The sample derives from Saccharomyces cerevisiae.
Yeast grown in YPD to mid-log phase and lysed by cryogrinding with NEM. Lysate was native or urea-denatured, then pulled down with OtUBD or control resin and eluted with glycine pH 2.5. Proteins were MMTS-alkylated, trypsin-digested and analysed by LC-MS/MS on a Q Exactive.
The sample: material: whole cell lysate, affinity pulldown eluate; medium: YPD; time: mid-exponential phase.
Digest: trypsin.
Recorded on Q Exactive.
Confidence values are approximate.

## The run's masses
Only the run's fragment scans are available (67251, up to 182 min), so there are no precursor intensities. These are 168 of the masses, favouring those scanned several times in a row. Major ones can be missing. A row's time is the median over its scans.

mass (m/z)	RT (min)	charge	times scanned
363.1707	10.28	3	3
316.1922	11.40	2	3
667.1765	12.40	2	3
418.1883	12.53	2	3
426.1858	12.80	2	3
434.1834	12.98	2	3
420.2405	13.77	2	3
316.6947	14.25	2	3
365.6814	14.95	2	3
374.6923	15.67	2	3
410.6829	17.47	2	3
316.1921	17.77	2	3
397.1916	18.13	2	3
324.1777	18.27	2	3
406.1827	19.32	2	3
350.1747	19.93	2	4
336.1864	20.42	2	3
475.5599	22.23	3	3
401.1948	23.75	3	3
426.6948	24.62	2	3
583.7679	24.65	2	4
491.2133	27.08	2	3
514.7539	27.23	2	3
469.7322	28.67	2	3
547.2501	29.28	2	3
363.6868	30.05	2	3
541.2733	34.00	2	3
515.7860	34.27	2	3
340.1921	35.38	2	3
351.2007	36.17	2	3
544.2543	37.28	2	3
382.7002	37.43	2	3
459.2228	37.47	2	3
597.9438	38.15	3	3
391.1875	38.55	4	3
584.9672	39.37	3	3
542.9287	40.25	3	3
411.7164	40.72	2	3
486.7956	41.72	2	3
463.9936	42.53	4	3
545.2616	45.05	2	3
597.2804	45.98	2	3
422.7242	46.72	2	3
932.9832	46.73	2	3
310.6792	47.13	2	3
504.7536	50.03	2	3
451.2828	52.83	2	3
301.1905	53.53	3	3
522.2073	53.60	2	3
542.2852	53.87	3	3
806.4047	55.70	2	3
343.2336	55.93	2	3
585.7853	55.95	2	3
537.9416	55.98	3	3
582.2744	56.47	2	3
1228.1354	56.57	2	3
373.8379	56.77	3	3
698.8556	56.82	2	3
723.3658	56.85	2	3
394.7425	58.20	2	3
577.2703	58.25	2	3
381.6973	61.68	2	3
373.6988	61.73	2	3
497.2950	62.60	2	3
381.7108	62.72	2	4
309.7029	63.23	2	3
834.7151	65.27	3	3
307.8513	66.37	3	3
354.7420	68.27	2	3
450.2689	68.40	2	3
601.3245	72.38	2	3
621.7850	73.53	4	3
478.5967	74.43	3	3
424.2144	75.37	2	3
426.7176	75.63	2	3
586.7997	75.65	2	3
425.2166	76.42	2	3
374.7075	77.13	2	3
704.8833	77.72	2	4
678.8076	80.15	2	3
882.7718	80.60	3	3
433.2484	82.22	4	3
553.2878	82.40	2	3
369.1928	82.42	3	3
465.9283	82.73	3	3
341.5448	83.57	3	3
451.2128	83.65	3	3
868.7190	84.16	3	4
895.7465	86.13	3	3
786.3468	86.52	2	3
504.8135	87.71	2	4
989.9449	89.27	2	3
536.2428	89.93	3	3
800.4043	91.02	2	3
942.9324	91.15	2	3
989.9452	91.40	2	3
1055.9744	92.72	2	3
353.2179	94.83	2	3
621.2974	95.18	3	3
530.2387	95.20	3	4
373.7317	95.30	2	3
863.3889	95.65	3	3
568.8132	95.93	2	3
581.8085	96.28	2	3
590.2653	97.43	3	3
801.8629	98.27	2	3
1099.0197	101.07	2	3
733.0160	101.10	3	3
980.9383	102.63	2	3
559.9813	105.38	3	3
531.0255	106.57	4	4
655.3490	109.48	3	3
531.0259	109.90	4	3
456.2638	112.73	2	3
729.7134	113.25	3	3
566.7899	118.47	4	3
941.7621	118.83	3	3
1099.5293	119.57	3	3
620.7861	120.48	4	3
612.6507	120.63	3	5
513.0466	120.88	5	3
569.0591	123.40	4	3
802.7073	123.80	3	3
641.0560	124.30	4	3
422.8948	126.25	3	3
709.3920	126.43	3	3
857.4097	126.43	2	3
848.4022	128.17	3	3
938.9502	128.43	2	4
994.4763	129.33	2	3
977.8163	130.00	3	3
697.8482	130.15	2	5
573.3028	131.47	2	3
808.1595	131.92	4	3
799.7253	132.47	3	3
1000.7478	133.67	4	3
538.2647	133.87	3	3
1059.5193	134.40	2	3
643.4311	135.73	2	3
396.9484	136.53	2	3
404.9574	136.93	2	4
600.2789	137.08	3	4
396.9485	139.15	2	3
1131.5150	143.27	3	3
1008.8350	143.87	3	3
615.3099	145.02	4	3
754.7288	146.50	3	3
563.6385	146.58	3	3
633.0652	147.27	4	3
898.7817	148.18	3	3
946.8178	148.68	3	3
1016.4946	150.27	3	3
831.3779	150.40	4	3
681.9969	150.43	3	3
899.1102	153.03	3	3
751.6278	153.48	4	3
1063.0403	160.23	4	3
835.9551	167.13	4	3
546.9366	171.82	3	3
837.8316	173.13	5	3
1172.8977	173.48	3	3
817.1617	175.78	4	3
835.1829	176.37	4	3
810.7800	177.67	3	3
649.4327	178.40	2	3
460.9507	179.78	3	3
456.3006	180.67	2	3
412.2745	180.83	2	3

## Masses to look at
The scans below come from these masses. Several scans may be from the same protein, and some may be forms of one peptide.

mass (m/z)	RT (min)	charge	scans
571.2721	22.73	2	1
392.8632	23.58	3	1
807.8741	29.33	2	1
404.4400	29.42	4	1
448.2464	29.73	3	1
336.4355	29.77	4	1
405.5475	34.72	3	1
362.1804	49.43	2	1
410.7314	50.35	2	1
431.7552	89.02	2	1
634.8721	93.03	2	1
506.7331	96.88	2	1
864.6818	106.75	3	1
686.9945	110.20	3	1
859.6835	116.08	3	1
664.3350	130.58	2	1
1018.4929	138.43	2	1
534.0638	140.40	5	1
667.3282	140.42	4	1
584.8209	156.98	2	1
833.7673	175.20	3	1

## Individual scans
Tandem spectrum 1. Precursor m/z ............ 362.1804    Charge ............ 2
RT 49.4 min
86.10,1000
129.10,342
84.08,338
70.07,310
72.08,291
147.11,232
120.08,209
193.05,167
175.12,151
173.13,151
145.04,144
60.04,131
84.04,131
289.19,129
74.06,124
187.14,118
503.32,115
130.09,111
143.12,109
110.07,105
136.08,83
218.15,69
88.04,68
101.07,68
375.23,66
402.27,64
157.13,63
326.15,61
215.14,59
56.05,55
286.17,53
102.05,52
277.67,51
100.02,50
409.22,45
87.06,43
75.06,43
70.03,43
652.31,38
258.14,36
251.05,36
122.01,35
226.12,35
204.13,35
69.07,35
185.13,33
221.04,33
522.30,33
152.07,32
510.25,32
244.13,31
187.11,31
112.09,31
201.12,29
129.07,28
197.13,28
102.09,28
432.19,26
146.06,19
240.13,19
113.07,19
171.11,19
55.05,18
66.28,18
Hits:
* AC[Methylthio]TLAAK	0.99
Peak assignments: 74.06 imm(T) | 84.08 imm(K-NH3) | 86.10 imm(L/I) | 129.10 y_1-H2O | 130.09 y_1-NH3 | 147.11 y_1 | 193.05 a_2 | 201.12 y_2-NH3 | 218.15 y_2 | 221.04 b_2 | 286.17 TLA internal | 289.19 y_3 | 402.27 y_4 | 503.32 y_5 | 652.31 y_6

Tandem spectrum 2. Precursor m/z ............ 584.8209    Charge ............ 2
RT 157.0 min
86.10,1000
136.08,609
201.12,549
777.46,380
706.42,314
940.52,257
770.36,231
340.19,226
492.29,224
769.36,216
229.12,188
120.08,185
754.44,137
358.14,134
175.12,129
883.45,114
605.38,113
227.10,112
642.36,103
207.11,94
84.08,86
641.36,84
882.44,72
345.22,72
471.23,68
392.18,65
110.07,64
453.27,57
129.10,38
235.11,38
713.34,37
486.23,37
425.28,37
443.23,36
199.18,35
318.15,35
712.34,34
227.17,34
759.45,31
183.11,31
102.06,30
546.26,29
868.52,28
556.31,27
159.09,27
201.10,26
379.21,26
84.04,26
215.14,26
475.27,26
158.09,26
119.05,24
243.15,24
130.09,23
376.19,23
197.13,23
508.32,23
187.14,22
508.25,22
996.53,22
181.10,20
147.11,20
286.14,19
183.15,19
Hits:
* DLYATIFGLR	0.99
Peak assignments: 86.10 imm(L/I) | 120.08 imm(F) | 136.08 imm(Y) | 158.09 y_1-NH3 | 175.12 y_1 | 187.14 TI-CO internal | 197.13 TI-H2O internal | 201.12 a_2 | 207.11 YA-CO internal | 215.14 TI internal | 229.12 b_2 | 235.11 YA internal | 345.22 y_3 | 392.18 b_3 | 475.27 y_4-NH3 | 492.29 y_4 | 546.26 b_5-H2O | 605.38 y_5 | 706.42 y_6 | 759.45 y_7-H2O | 777.46 y_7 | 940.52 y_8

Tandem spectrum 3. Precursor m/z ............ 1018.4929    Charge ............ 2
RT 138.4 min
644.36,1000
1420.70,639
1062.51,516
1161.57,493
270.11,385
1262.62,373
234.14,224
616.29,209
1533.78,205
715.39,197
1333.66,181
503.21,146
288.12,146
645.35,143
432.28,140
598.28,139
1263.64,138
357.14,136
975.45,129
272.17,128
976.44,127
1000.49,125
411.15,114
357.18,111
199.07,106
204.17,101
Hits:
* DTASQISATVSEMAPDVVSK	0.99
Peak assignments: 199.07 b_2-H2O | 234.14 y_2 | 270.11 b_3-H2O | 288.12 b_3 | 357.14 b_4-H2O | 432.28 y_4 | 503.21 b_5 | 598.28 b_6-H2O | 616.29 b_6 | 644.36 y_6 | 715.39 y_7 | 1062.51 y_10 | 1161.57 y_11 | 1262.62 y_12 | 1333.66 y_13 | 1420.70 y_14 | 1533.78 y_15

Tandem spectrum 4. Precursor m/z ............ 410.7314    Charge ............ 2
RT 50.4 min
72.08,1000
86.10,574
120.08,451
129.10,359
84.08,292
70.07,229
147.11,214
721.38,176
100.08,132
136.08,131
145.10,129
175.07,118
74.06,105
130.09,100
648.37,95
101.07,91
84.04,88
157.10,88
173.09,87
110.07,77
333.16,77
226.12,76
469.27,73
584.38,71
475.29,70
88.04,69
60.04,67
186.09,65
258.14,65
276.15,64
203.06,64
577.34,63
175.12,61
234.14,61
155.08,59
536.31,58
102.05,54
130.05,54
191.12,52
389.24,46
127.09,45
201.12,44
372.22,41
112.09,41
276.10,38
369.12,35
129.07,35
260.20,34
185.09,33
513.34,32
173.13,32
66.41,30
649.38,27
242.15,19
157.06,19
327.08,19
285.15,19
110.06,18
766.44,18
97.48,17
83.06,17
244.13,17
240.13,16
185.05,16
Hits:
* VGQFIEK	0.99
Peak assignments: 72.08 imm(V) | 84.04 imm(E-H2O) | 84.08 imm(K-NH3) | 86.10 imm(L/I) | 101.07 imm(Q) | 102.05 imm(E) | 120.08 imm(F) | 129.10 a_2 | 130.09 y_1-NH3 | 147.11 y_1 | 157.10 b_2 | 186.09 GQ internal | 258.14 y_2-H2O | 276.15 y_2 | 285.15 b_3 | 333.16 GQF internal | 389.24 y_3 | 536.31 y_4 | 721.38 y_6

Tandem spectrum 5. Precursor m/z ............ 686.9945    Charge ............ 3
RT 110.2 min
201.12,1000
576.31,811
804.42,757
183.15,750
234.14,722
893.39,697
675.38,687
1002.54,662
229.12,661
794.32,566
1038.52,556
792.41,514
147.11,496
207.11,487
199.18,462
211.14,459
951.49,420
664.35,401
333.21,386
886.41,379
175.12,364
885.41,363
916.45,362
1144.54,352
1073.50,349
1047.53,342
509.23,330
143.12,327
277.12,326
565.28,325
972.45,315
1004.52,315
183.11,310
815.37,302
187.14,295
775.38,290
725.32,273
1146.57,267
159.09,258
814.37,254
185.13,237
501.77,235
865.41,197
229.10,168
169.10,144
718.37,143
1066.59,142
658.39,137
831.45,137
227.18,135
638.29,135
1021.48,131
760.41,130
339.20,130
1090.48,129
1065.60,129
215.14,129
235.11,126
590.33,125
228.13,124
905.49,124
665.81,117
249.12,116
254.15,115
Hits:
* KYNESN[Deamidated]GVQSFEVGWVSK	0.75
* KYN[Deamidated]ESNGVQSFEVGWVSK	0.20
Peak assignments for the first candidate: 147.11 y_1 | 159.09 imm(W) | 234.14 y_2 | 333.21 y_3 | 576.31 y_5 | 675.38 y_6 | 794.32 b_7 | 804.42 y_7 | 893.39 b_8 | 951.49 y_8 | 1038.52 y_9 | 1090.48 b_10-H2O

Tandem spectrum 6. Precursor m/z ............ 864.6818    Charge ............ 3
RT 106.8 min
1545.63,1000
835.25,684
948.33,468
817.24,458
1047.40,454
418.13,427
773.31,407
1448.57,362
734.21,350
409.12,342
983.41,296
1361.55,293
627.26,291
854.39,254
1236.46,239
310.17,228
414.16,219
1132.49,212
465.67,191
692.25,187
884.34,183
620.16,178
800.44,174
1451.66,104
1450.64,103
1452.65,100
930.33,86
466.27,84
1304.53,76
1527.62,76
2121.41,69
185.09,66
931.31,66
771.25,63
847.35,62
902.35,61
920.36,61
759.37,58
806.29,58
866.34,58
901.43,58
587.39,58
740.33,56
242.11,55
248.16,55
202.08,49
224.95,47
Hits:
* HM[Oxidation]DC[Methylthio]ANTLVPSGGDYDNLSDDYK	0.99
Peak assignments: 185.09 PS internal | 202.08 SGG internal | 242.11 PSG internal | 310.17 y_2 | 409.12 b_7-H2O++ | 414.16 PSGGD internal | 418.13 b_7++ | 465.67 b_8-H2O++ | 620.16 b_5 | 627.26 y_5 | 734.21 b_6 | 771.25 b_7-CH4SO | 773.31 y_14++ | 817.24 b_7-H2O | 835.25 b_7 | 854.39 y_7 | 884.34 b_8-CH4SO | 930.33 b_8-H2O | 931.31 b_8-NH3 | 948.33 b_8 | 983.41 b_18++ | 1047.40 b_9 | 1132.49 y_9 | 1304.53 y_11 | 1361.55 y_12 | 1448.57 y_13 | 1527.62 y_14-H2O | 1545.63 y_14

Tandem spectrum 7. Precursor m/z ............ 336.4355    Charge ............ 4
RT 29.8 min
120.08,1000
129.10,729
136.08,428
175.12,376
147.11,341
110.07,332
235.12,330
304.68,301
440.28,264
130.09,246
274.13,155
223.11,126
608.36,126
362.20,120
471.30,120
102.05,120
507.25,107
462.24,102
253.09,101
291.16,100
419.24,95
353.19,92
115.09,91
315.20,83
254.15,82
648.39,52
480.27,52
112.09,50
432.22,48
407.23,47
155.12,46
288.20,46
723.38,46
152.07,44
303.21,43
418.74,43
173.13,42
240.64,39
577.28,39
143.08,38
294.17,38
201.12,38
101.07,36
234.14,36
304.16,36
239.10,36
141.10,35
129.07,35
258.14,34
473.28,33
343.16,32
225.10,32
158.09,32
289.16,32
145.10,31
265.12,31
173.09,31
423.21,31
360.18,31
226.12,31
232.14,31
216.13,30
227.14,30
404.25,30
Hits:
* KSSGFIDHRPAK	0.99
Peak assignments: 110.07 imm(H) | 112.09 imm(R-NH3) | 120.08 imm(F) | 129.10 y_1-H2O | 130.09 y_1-NH3 | 143.08 b_3-H2O++ | 147.11 y_1 | 201.12 y_2-NH3 | 216.13 b_2 | 225.10 DH-CO internal | 253.09 DH internal | 294.17 HR internal | 304.68 y_5++ | 315.20 y_3 | 343.16 b_4-NH3 | 353.19 y_6-H2O++ | 360.18 b_4 | 362.20 y_6++ | 418.74 y_7++ | 471.30 y_4 | 507.25 b_5 | 608.36 y_5 | 723.38 y_6

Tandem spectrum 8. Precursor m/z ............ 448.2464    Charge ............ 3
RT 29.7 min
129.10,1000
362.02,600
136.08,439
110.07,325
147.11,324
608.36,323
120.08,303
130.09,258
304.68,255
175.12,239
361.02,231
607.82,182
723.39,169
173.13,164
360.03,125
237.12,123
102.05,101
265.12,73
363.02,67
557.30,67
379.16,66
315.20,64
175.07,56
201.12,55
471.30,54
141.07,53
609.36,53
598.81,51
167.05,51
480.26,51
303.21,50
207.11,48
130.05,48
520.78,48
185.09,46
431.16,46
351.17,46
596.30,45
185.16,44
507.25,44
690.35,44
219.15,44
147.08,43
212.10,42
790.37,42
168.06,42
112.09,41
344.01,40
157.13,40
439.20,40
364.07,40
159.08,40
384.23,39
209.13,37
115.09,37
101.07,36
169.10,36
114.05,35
The same neutral mass as scan 7, at another charge and at about the same time. Recurring here: scan 7's b_5, y_1, y_3, y_4, y_5, y_5++ and y_6.
Hits:
* KSSGFIDHRPAK	0.99
Peak assignments: 110.07 imm(H) | 112.09 imm(R-NH3) | 120.08 imm(F) | 129.10 y_1-H2O | 130.09 y_1-NH3 | 147.11 y_1 | 201.12 y_2-NH3 | 304.68 y_5++ | 315.20 y_3 | 379.16 SSGF internal | 471.30 y_4 | 507.25 b_5 | 520.78 y_9++ | 598.81 b_11++ | 607.82 y_11++ | 608.36 y_5 | 723.39 y_6

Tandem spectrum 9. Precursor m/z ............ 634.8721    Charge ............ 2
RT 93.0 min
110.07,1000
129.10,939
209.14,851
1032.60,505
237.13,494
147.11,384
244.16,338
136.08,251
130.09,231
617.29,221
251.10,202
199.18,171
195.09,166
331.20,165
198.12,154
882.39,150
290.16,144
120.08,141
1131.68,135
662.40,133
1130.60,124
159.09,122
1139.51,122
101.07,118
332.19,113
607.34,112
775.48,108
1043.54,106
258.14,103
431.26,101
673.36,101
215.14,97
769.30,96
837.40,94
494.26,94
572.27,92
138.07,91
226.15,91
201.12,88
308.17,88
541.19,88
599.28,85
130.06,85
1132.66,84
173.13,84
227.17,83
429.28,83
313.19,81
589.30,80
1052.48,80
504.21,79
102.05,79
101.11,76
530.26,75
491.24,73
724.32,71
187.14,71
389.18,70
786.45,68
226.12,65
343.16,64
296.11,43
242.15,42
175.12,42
Hits:
* HVAQLLLYSPK	0.99
Peak assignments: 101.07 imm(Q) | 101.11 imm(K) | 110.07 imm(H) | 129.10 y_1-H2O | 130.09 y_1-NH3 | 136.08 imm(Y) | 147.11 y_1 | 199.18 LL-CO internal | 209.14 a_2 | 226.15 y_2-H2O | 227.17 LL internal | 237.13 b_2 | 242.15 QL internal | 244.16 y_2 | 251.10 YS internal | 290.16 b_3-H2O | 308.17 b_3 | 313.19 y_3-H2O | 331.20 y_3 | 494.26 y_4 | 607.34 y_5 | 662.40 b_6 | 775.48 b_7 | 1032.60 y_9 | 1131.68 y_10

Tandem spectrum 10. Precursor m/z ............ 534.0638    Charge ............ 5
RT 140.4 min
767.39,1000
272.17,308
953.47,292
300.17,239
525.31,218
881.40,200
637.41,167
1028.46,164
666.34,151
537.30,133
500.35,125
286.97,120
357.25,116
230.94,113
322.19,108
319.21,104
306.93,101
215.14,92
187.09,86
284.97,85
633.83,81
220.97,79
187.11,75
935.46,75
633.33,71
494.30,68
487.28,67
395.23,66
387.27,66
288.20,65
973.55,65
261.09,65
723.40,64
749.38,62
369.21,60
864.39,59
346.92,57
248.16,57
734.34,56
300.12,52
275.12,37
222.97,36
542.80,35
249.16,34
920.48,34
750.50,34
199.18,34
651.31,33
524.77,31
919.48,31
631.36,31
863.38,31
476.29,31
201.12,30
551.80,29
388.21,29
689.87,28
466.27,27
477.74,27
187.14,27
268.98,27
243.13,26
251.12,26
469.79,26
Hits:
* VEHGDLTEFMEIYETQLHHPIK	0.90
Peak assignments: 201.12 a_2 | 357.25 y_3 | 476.29 y_4-H2O | 487.28 y_8++ | 494.30 y_4 | 542.80 y_9-H2O++ | 551.80 y_9++ | 631.36 y_5 | 633.33 y_10++ | 633.83 y_10++ 13C | 651.31 b_6 | 689.87 y_11++ | 734.34 b_7-H2O | 863.38 b_8-H2O | 881.40 b_8 | 973.55 y_8 | 1028.46 b_9

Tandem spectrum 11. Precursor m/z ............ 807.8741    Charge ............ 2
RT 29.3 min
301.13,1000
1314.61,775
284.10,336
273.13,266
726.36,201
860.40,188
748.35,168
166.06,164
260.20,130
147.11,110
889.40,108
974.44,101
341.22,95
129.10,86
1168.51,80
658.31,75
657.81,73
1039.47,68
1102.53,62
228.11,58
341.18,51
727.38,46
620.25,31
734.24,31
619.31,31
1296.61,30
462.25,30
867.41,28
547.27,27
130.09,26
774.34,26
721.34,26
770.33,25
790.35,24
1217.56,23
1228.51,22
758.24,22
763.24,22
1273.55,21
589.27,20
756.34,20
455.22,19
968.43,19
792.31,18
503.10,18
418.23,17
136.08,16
Hits:
* YHPDKNPSEEAAEK	0.99
Peak assignments: 129.10 y_1-H2O | 130.09 y_1-NH3 | 136.08 imm(Y) | 147.11 y_1 | 273.13 a_2 | 301.13 b_2 | 341.18 PDK internal | 418.23 y_4 | 455.22 PDKN internal | 547.27 y_5 | 657.81 y_12++ | 658.31 y_6-H2O | 860.40 y_8 | 974.44 y_9 | 1102.53 y_10 | 1217.56 y_11 | 1296.61 y_12-H2O | 1314.61 y_12

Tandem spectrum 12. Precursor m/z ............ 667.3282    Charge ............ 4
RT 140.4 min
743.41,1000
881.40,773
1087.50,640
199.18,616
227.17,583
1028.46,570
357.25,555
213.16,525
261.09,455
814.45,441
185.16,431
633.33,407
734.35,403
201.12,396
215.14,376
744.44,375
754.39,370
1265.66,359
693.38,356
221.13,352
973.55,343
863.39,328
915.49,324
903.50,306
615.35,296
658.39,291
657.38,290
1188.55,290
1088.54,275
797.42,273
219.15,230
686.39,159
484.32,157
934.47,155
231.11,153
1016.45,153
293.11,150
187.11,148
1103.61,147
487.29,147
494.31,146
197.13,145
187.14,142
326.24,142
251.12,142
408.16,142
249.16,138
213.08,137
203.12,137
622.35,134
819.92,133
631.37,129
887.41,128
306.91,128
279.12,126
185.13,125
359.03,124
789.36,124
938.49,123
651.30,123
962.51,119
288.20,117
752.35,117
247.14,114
Same neutral mass as scan 10, at another charge and at about the same time. Shared peaks include scan 10's b_6, b_8, b_9, y_3, y_4, y_5, y_8 and y_10++.
Hits:
* VEHGDLTEFMEIYETQLHHPIK	0.90
Peak assignments: 201.12 a_2 | 357.25 y_3 | 408.16 EFM internal | 494.31 y_4 | 631.37 y_5 | 633.33 y_10++ | 651.30 b_6 | 734.35 b_7-H2O | 744.44 y_6 | 752.35 b_7 | 754.39 y_12++ | 819.92 y_13++ | 863.39 b_8-H2O | 881.40 b_8 | 973.55 y_8 | 1028.46 b_9 | 1265.66 y_10

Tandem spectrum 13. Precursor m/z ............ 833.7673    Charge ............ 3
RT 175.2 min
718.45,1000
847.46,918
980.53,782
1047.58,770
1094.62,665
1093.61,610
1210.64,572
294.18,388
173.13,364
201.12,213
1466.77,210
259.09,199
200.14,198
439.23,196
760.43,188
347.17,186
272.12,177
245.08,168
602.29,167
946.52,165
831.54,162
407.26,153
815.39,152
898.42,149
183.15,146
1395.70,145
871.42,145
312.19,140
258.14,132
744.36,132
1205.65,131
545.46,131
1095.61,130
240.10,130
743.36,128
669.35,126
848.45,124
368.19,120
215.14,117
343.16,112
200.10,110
Hits:
* GVDASALEGATFGNILC[Methylthio]LPLTIFK via the M+3 peak	0.70
* GVDASALEGATFGN[Deamidated]ILC[Methylthio]LPLTIFK via the M+2 peak	0.20
Peak assignments for the first candidate: 272.12 b_3 | 294.18 y_2 | 312.19 PLT internal | 343.16 b_4 | 407.26 y_3 | 718.45 y_6 | 743.36 b_8 | 744.36 b_8 13C | 831.54 y_7 | 871.42 b_10 | 980.53 y_8 | 1093.61 y_9 | 1094.62 y_9 13C

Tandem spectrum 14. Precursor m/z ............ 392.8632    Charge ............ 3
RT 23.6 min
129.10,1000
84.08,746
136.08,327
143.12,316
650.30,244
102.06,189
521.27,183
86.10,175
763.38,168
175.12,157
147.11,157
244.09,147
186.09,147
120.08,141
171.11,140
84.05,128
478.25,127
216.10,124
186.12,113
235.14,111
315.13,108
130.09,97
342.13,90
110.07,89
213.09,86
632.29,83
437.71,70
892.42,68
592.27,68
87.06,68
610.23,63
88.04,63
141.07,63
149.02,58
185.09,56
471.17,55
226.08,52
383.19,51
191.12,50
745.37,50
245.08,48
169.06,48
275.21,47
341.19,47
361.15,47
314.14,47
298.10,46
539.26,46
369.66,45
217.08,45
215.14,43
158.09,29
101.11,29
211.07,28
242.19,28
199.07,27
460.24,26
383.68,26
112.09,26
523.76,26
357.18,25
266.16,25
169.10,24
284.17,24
Hits:
* VANELGDHGHK	0.99
Peak assignments: 84.05 imm(E-H2O) | 84.08 imm(K-NH3) | 86.10 imm(L/I) | 87.06 imm(N) | 88.04 imm(D) | 101.11 imm(K) | 102.06 imm(E) | 110.07 imm(H) | 129.10 y_1-H2O | 130.09 y_1-NH3 | 143.12 a_2 | 147.11 y_1 | 171.11 b_2 | 266.16 y_2-H2O | 284.17 y_2 | 315.13 ANE internal | 341.19 y_3 | 357.18 NEL internal | 437.71 y_8-H2O++ | 460.24 y_4-H2O | 478.25 y_4 | 539.26 y_10++ | 632.29 y_6-H2O | 650.30 y_6 | 763.38 y_7 | 892.42 y_8

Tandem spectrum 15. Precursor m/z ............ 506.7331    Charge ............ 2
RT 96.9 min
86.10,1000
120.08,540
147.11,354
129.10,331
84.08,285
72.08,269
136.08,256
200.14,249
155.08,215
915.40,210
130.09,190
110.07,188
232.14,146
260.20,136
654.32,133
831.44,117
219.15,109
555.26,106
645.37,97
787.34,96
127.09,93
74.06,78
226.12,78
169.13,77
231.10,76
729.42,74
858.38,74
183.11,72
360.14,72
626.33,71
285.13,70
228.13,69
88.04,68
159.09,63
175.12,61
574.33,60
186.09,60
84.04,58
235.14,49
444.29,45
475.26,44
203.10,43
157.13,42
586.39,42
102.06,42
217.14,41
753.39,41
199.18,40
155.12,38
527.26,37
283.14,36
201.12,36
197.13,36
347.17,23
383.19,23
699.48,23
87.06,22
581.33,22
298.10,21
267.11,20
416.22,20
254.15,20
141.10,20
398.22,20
Hits:
* PGAGC[Methylthio]SSFLK	0.99
Peak assignments: 84.08 imm(K-NH3) | 86.10 imm(L/I) | 120.08 imm(F) | 127.09 a_2 | 129.10 y_1-H2O | 130.09 y_1-NH3 | 147.11 y_1 | 155.08 b_2 | 186.09 GAG internal | 226.12 b_3 | 260.20 y_2 | 283.14 b_4 | 581.33 y_5 | 787.34 y_7 | 858.38 y_8 | 915.40 y_9

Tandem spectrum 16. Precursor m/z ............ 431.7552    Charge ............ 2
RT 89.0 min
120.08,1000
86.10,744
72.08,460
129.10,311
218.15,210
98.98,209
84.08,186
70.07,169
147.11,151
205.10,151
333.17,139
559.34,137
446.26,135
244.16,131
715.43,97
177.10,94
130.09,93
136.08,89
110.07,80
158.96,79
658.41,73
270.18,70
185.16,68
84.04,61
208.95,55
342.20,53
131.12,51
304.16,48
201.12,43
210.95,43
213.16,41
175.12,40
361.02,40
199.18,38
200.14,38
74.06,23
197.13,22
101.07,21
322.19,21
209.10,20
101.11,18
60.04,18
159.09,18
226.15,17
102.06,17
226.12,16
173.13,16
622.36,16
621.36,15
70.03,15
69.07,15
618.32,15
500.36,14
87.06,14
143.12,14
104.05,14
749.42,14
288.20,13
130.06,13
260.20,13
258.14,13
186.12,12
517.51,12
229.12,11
Hits:
* FGVIIDAK	0.99
Peak assignments: 72.08 imm(V) | 84.08 imm(K-NH3) | 86.10 imm(L/I) | 101.11 imm(K) | 120.08 imm(F) | 129.10 y_1-H2O | 130.09 y_1-NH3 | 147.11 y_1 | 177.10 a_2 | 185.16 VI-CO internal | 200.14 y_2-H2O | 201.12 y_2-NH3 | 205.10 b_2 | 213.16 VI internal | 218.15 y_2 | 229.12 ID internal | 270.18 GVI internal | 304.16 b_3 | 333.17 y_3 | 342.20 IID internal | 446.26 y_4 | 559.34 y_5 | 658.41 y_6 | 715.43 y_7

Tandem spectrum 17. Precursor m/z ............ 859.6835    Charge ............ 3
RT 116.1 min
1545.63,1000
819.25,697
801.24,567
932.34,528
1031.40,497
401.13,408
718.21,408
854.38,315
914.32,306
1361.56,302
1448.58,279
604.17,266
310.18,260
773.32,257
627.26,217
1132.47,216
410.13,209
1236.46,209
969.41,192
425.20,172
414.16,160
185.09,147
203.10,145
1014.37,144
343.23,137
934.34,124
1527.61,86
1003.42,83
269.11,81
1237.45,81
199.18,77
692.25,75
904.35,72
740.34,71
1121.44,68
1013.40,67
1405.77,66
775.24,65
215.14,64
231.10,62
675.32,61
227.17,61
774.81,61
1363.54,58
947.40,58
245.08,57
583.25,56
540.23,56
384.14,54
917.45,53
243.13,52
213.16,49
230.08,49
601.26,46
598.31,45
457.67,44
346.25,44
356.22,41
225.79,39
Hits:
* HMDC[Methylthio]ANTLVPSGGDYDNLSDDYK via the M+1 peak	0.99
Peak assignments: 185.09 PS internal | 213.16 LV internal | 215.14 TL internal | 230.08 DN internal | 269.11 b_2 | 310.18 y_2 | 384.14 b_3 | 401.13 b_7-H2O++ | 410.13 b_7++ | 414.16 PSGGD internal | 425.20 y_3 | 457.67 b_8-H2O++ | 540.23 y_4 | 604.17 b_5 | 627.26 y_5 | 718.21 b_6 | 740.34 y_6 | 773.32 y_14++ | 801.24 b_7-H2O | 819.25 b_7 | 854.38 y_7 | 904.35 a_8 | 914.32 b_8-H2O | 932.34 b_8 | 969.41 y_8 | 1003.42 a_9 | 1013.40 b_9-H2O | 1014.37 b_9-NH3 | 1031.40 b_9 | 1132.47 y_9 | 1361.56 y_12 | 1448.58 y_13 | 1527.61 y_14-H2O | 1545.63 y_14

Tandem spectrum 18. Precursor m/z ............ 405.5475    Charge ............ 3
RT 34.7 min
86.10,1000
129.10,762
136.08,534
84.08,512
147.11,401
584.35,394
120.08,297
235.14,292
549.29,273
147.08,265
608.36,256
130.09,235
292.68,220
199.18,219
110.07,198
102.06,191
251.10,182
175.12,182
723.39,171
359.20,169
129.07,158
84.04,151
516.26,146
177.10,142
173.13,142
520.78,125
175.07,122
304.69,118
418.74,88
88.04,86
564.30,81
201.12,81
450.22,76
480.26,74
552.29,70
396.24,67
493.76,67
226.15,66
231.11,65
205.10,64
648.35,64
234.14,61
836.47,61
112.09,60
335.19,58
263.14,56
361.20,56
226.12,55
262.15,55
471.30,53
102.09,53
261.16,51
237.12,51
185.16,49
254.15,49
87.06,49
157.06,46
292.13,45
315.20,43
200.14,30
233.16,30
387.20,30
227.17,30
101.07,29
Against scan 7, this peptide measures about 128.09 Da lighter. The peaks in common include that scan's y_1, y_3, y_4, y_5, y_5++, y_6 and y_7++.
Hits:
* SSGFIDHRPAK	0.99
Peak assignments: 84.08 imm(K-NH3) | 86.10 imm(L/I) | 88.04 imm(D) | 110.07 imm(H) | 112.09 imm(R-NH3) | 120.08 imm(F) | 129.10 y_1-H2O | 130.09 y_1-NH3 | 147.08 a_2 | 147.11 y_1 | 157.06 b_2-H2O | 175.07 b_2 | 200.14 y_2-H2O | 201.12 y_2-NH3 | 292.13 SGF internal | 304.69 y_5++ | 315.20 y_3 | 418.74 y_7++ | 471.30 y_4 | 520.78 y_9++ | 564.30 y_10++ | 608.36 y_5 | 723.39 y_6 | 836.47 y_7

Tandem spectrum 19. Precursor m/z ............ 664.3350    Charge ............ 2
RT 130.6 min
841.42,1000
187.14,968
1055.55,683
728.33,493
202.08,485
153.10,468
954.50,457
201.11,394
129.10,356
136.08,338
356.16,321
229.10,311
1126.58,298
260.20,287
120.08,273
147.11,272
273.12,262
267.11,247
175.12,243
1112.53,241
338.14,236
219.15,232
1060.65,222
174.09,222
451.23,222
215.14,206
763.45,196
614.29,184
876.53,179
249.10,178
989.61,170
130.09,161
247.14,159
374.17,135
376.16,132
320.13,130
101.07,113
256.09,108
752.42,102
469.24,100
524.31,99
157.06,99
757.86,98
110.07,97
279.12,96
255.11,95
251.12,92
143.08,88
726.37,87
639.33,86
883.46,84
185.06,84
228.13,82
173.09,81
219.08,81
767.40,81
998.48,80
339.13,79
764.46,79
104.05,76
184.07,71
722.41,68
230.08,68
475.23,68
Hits:
* NSATILNYFER	0.99
Peak assignments: 120.08 imm(F) | 136.08 imm(Y) | 173.09 AT internal | 174.09 a_2 | 175.12 y_1 | 184.07 b_2-H2O | 185.06 b_2-NH3 | 187.14 TI-CO internal | 202.08 b_2 | 215.14 TI internal | 228.13 LN internal | 255.11 b_3-H2O | 256.09 b_3-NH3 | 273.12 b_3 | 356.16 b_4-H2O | 374.17 b_4 | 451.23 y_3 | 469.24 b_5-H2O | 614.29 y_4 | 728.33 y_5 | 841.42 y_6 | 954.50 y_7 | 1055.55 y_8 | 1126.58 y_9

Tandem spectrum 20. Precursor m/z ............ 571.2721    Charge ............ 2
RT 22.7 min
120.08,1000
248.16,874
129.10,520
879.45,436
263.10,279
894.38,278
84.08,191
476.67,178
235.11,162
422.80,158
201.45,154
Hits:
* FDSTAKEDTK	0.60
Peak assignments: 84.08 imm(K-NH3) | 120.08 imm(F) | 129.10 y_1-H2O | 235.11 a_2 | 248.16 y_2 | 263.10 b_2 | 879.45 y_8 | 894.38 b_8

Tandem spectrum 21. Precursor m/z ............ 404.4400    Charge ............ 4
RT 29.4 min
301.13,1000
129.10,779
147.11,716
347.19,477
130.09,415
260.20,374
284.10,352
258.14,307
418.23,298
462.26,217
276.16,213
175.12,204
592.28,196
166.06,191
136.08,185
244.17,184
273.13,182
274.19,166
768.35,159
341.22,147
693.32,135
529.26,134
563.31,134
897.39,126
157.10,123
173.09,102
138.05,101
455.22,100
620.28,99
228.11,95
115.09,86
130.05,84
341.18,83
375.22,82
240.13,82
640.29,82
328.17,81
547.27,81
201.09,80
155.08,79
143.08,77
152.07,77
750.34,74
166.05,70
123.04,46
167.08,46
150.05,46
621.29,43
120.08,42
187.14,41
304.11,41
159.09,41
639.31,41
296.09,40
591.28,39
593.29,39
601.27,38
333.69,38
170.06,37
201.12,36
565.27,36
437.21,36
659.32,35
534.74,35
The same neutral mass as scan 11, in a different charge state and at about the same time. Recurring here: that scan's b_2, y_1, y_4 and y_5.
Hits:
* YHPDKNPSEEAAEK	0.90
Peak assignments: 115.09 AA-CO internal | 129.10 y_1-H2O | 130.09 y_1-NH3 | 136.08 imm(Y) | 143.08 AA internal | 147.11 y_1 | 173.09 EA-CO internal | 201.09 EA internal | 258.14 y_2-H2O | 273.13 a_2 | 276.16 y_2 | 301.13 b_2 | 341.18 PDK internal | 347.19 y_3 | 418.23 y_4 | 455.22 PDKN internal | 529.26 y_5-H2O | 534.74 b_9++ | 547.27 y_5 | 639.31 PDKNPS internal

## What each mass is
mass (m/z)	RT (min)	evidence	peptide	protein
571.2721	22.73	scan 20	FDSTAKEDTK (uncertain)	ECM16, if the peptide is right
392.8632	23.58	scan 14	VANELGDHGHK	ECM16
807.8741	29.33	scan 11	YHPDKNPSEEAAEK	YDJ1
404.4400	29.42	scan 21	YHPDKNPSEEAAEK	YDJ1
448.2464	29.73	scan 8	KSSGFIDHRPAK	ECM16
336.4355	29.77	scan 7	KSSGFIDHRPAK	ECM16
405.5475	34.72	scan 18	SSGFIDHRPAK	ECM16
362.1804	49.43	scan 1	AC[Methylthio]TLAAK	KGD2
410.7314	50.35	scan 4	VGQFIEK	CET1
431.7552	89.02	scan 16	FGVIIDAK	CET1
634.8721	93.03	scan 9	HVAQLLLYSPK	CET1
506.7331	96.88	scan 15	PGAGC[Methylthio]SSFLK	SNQ2
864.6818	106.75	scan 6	HM[Oxidation]DC[Methylthio]ANTLVPSGGDYDNLSDDYK	SNQ2
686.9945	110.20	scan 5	KYNESN[Deamidated]GVQSFEVGWVSK (site uncertain)	ECM16
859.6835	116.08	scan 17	HMDC[Methylthio]ANTLVPSGGDYDNLSDDYK via the M+1 peak	SNQ2
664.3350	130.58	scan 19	NSATILNYFER	SNQ2
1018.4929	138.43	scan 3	DTASQISATVSEMAPDVVSK	SNQ2
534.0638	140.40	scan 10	VEHGDLTEFMEIYETQLHHPIK	NCA2
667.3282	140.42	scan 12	VEHGDLTEFMEIYETQLHHPIK	NCA2
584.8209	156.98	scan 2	DLYATIFGLR	SNQ2
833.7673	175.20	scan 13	GVDASALEGATFGNILC[Methylthio]LPLTIFK via the M+3 peak (uncertain)	SNQ2

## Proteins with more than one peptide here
- Scans 2, 3, 6, 13, 15, 17 and 19: 6 peptides of Protein SNQ2 (SNQ2, P32568). These scans cover residues 58-77, 139-162, 195-204, 285-294, 714-736 and 1082-1092 of its 1501 residues.
- Scans 4, 9 and 16: 3 peptides of mRNA-capping enzyme subunit beta (CET1, O13297). These scans cover residues 310-317, 403-409 and 411-421 of its 549 residues.
- Scans 5, 7, 8, 14 and 18: 4 peptides of Probable ATP-dependent RNA helicase DHR1 (ECM16, Q04217). These scans cover residues 208-219, 462-472 and 786-803 of its 1267 residues. Scan 20 may belong here too.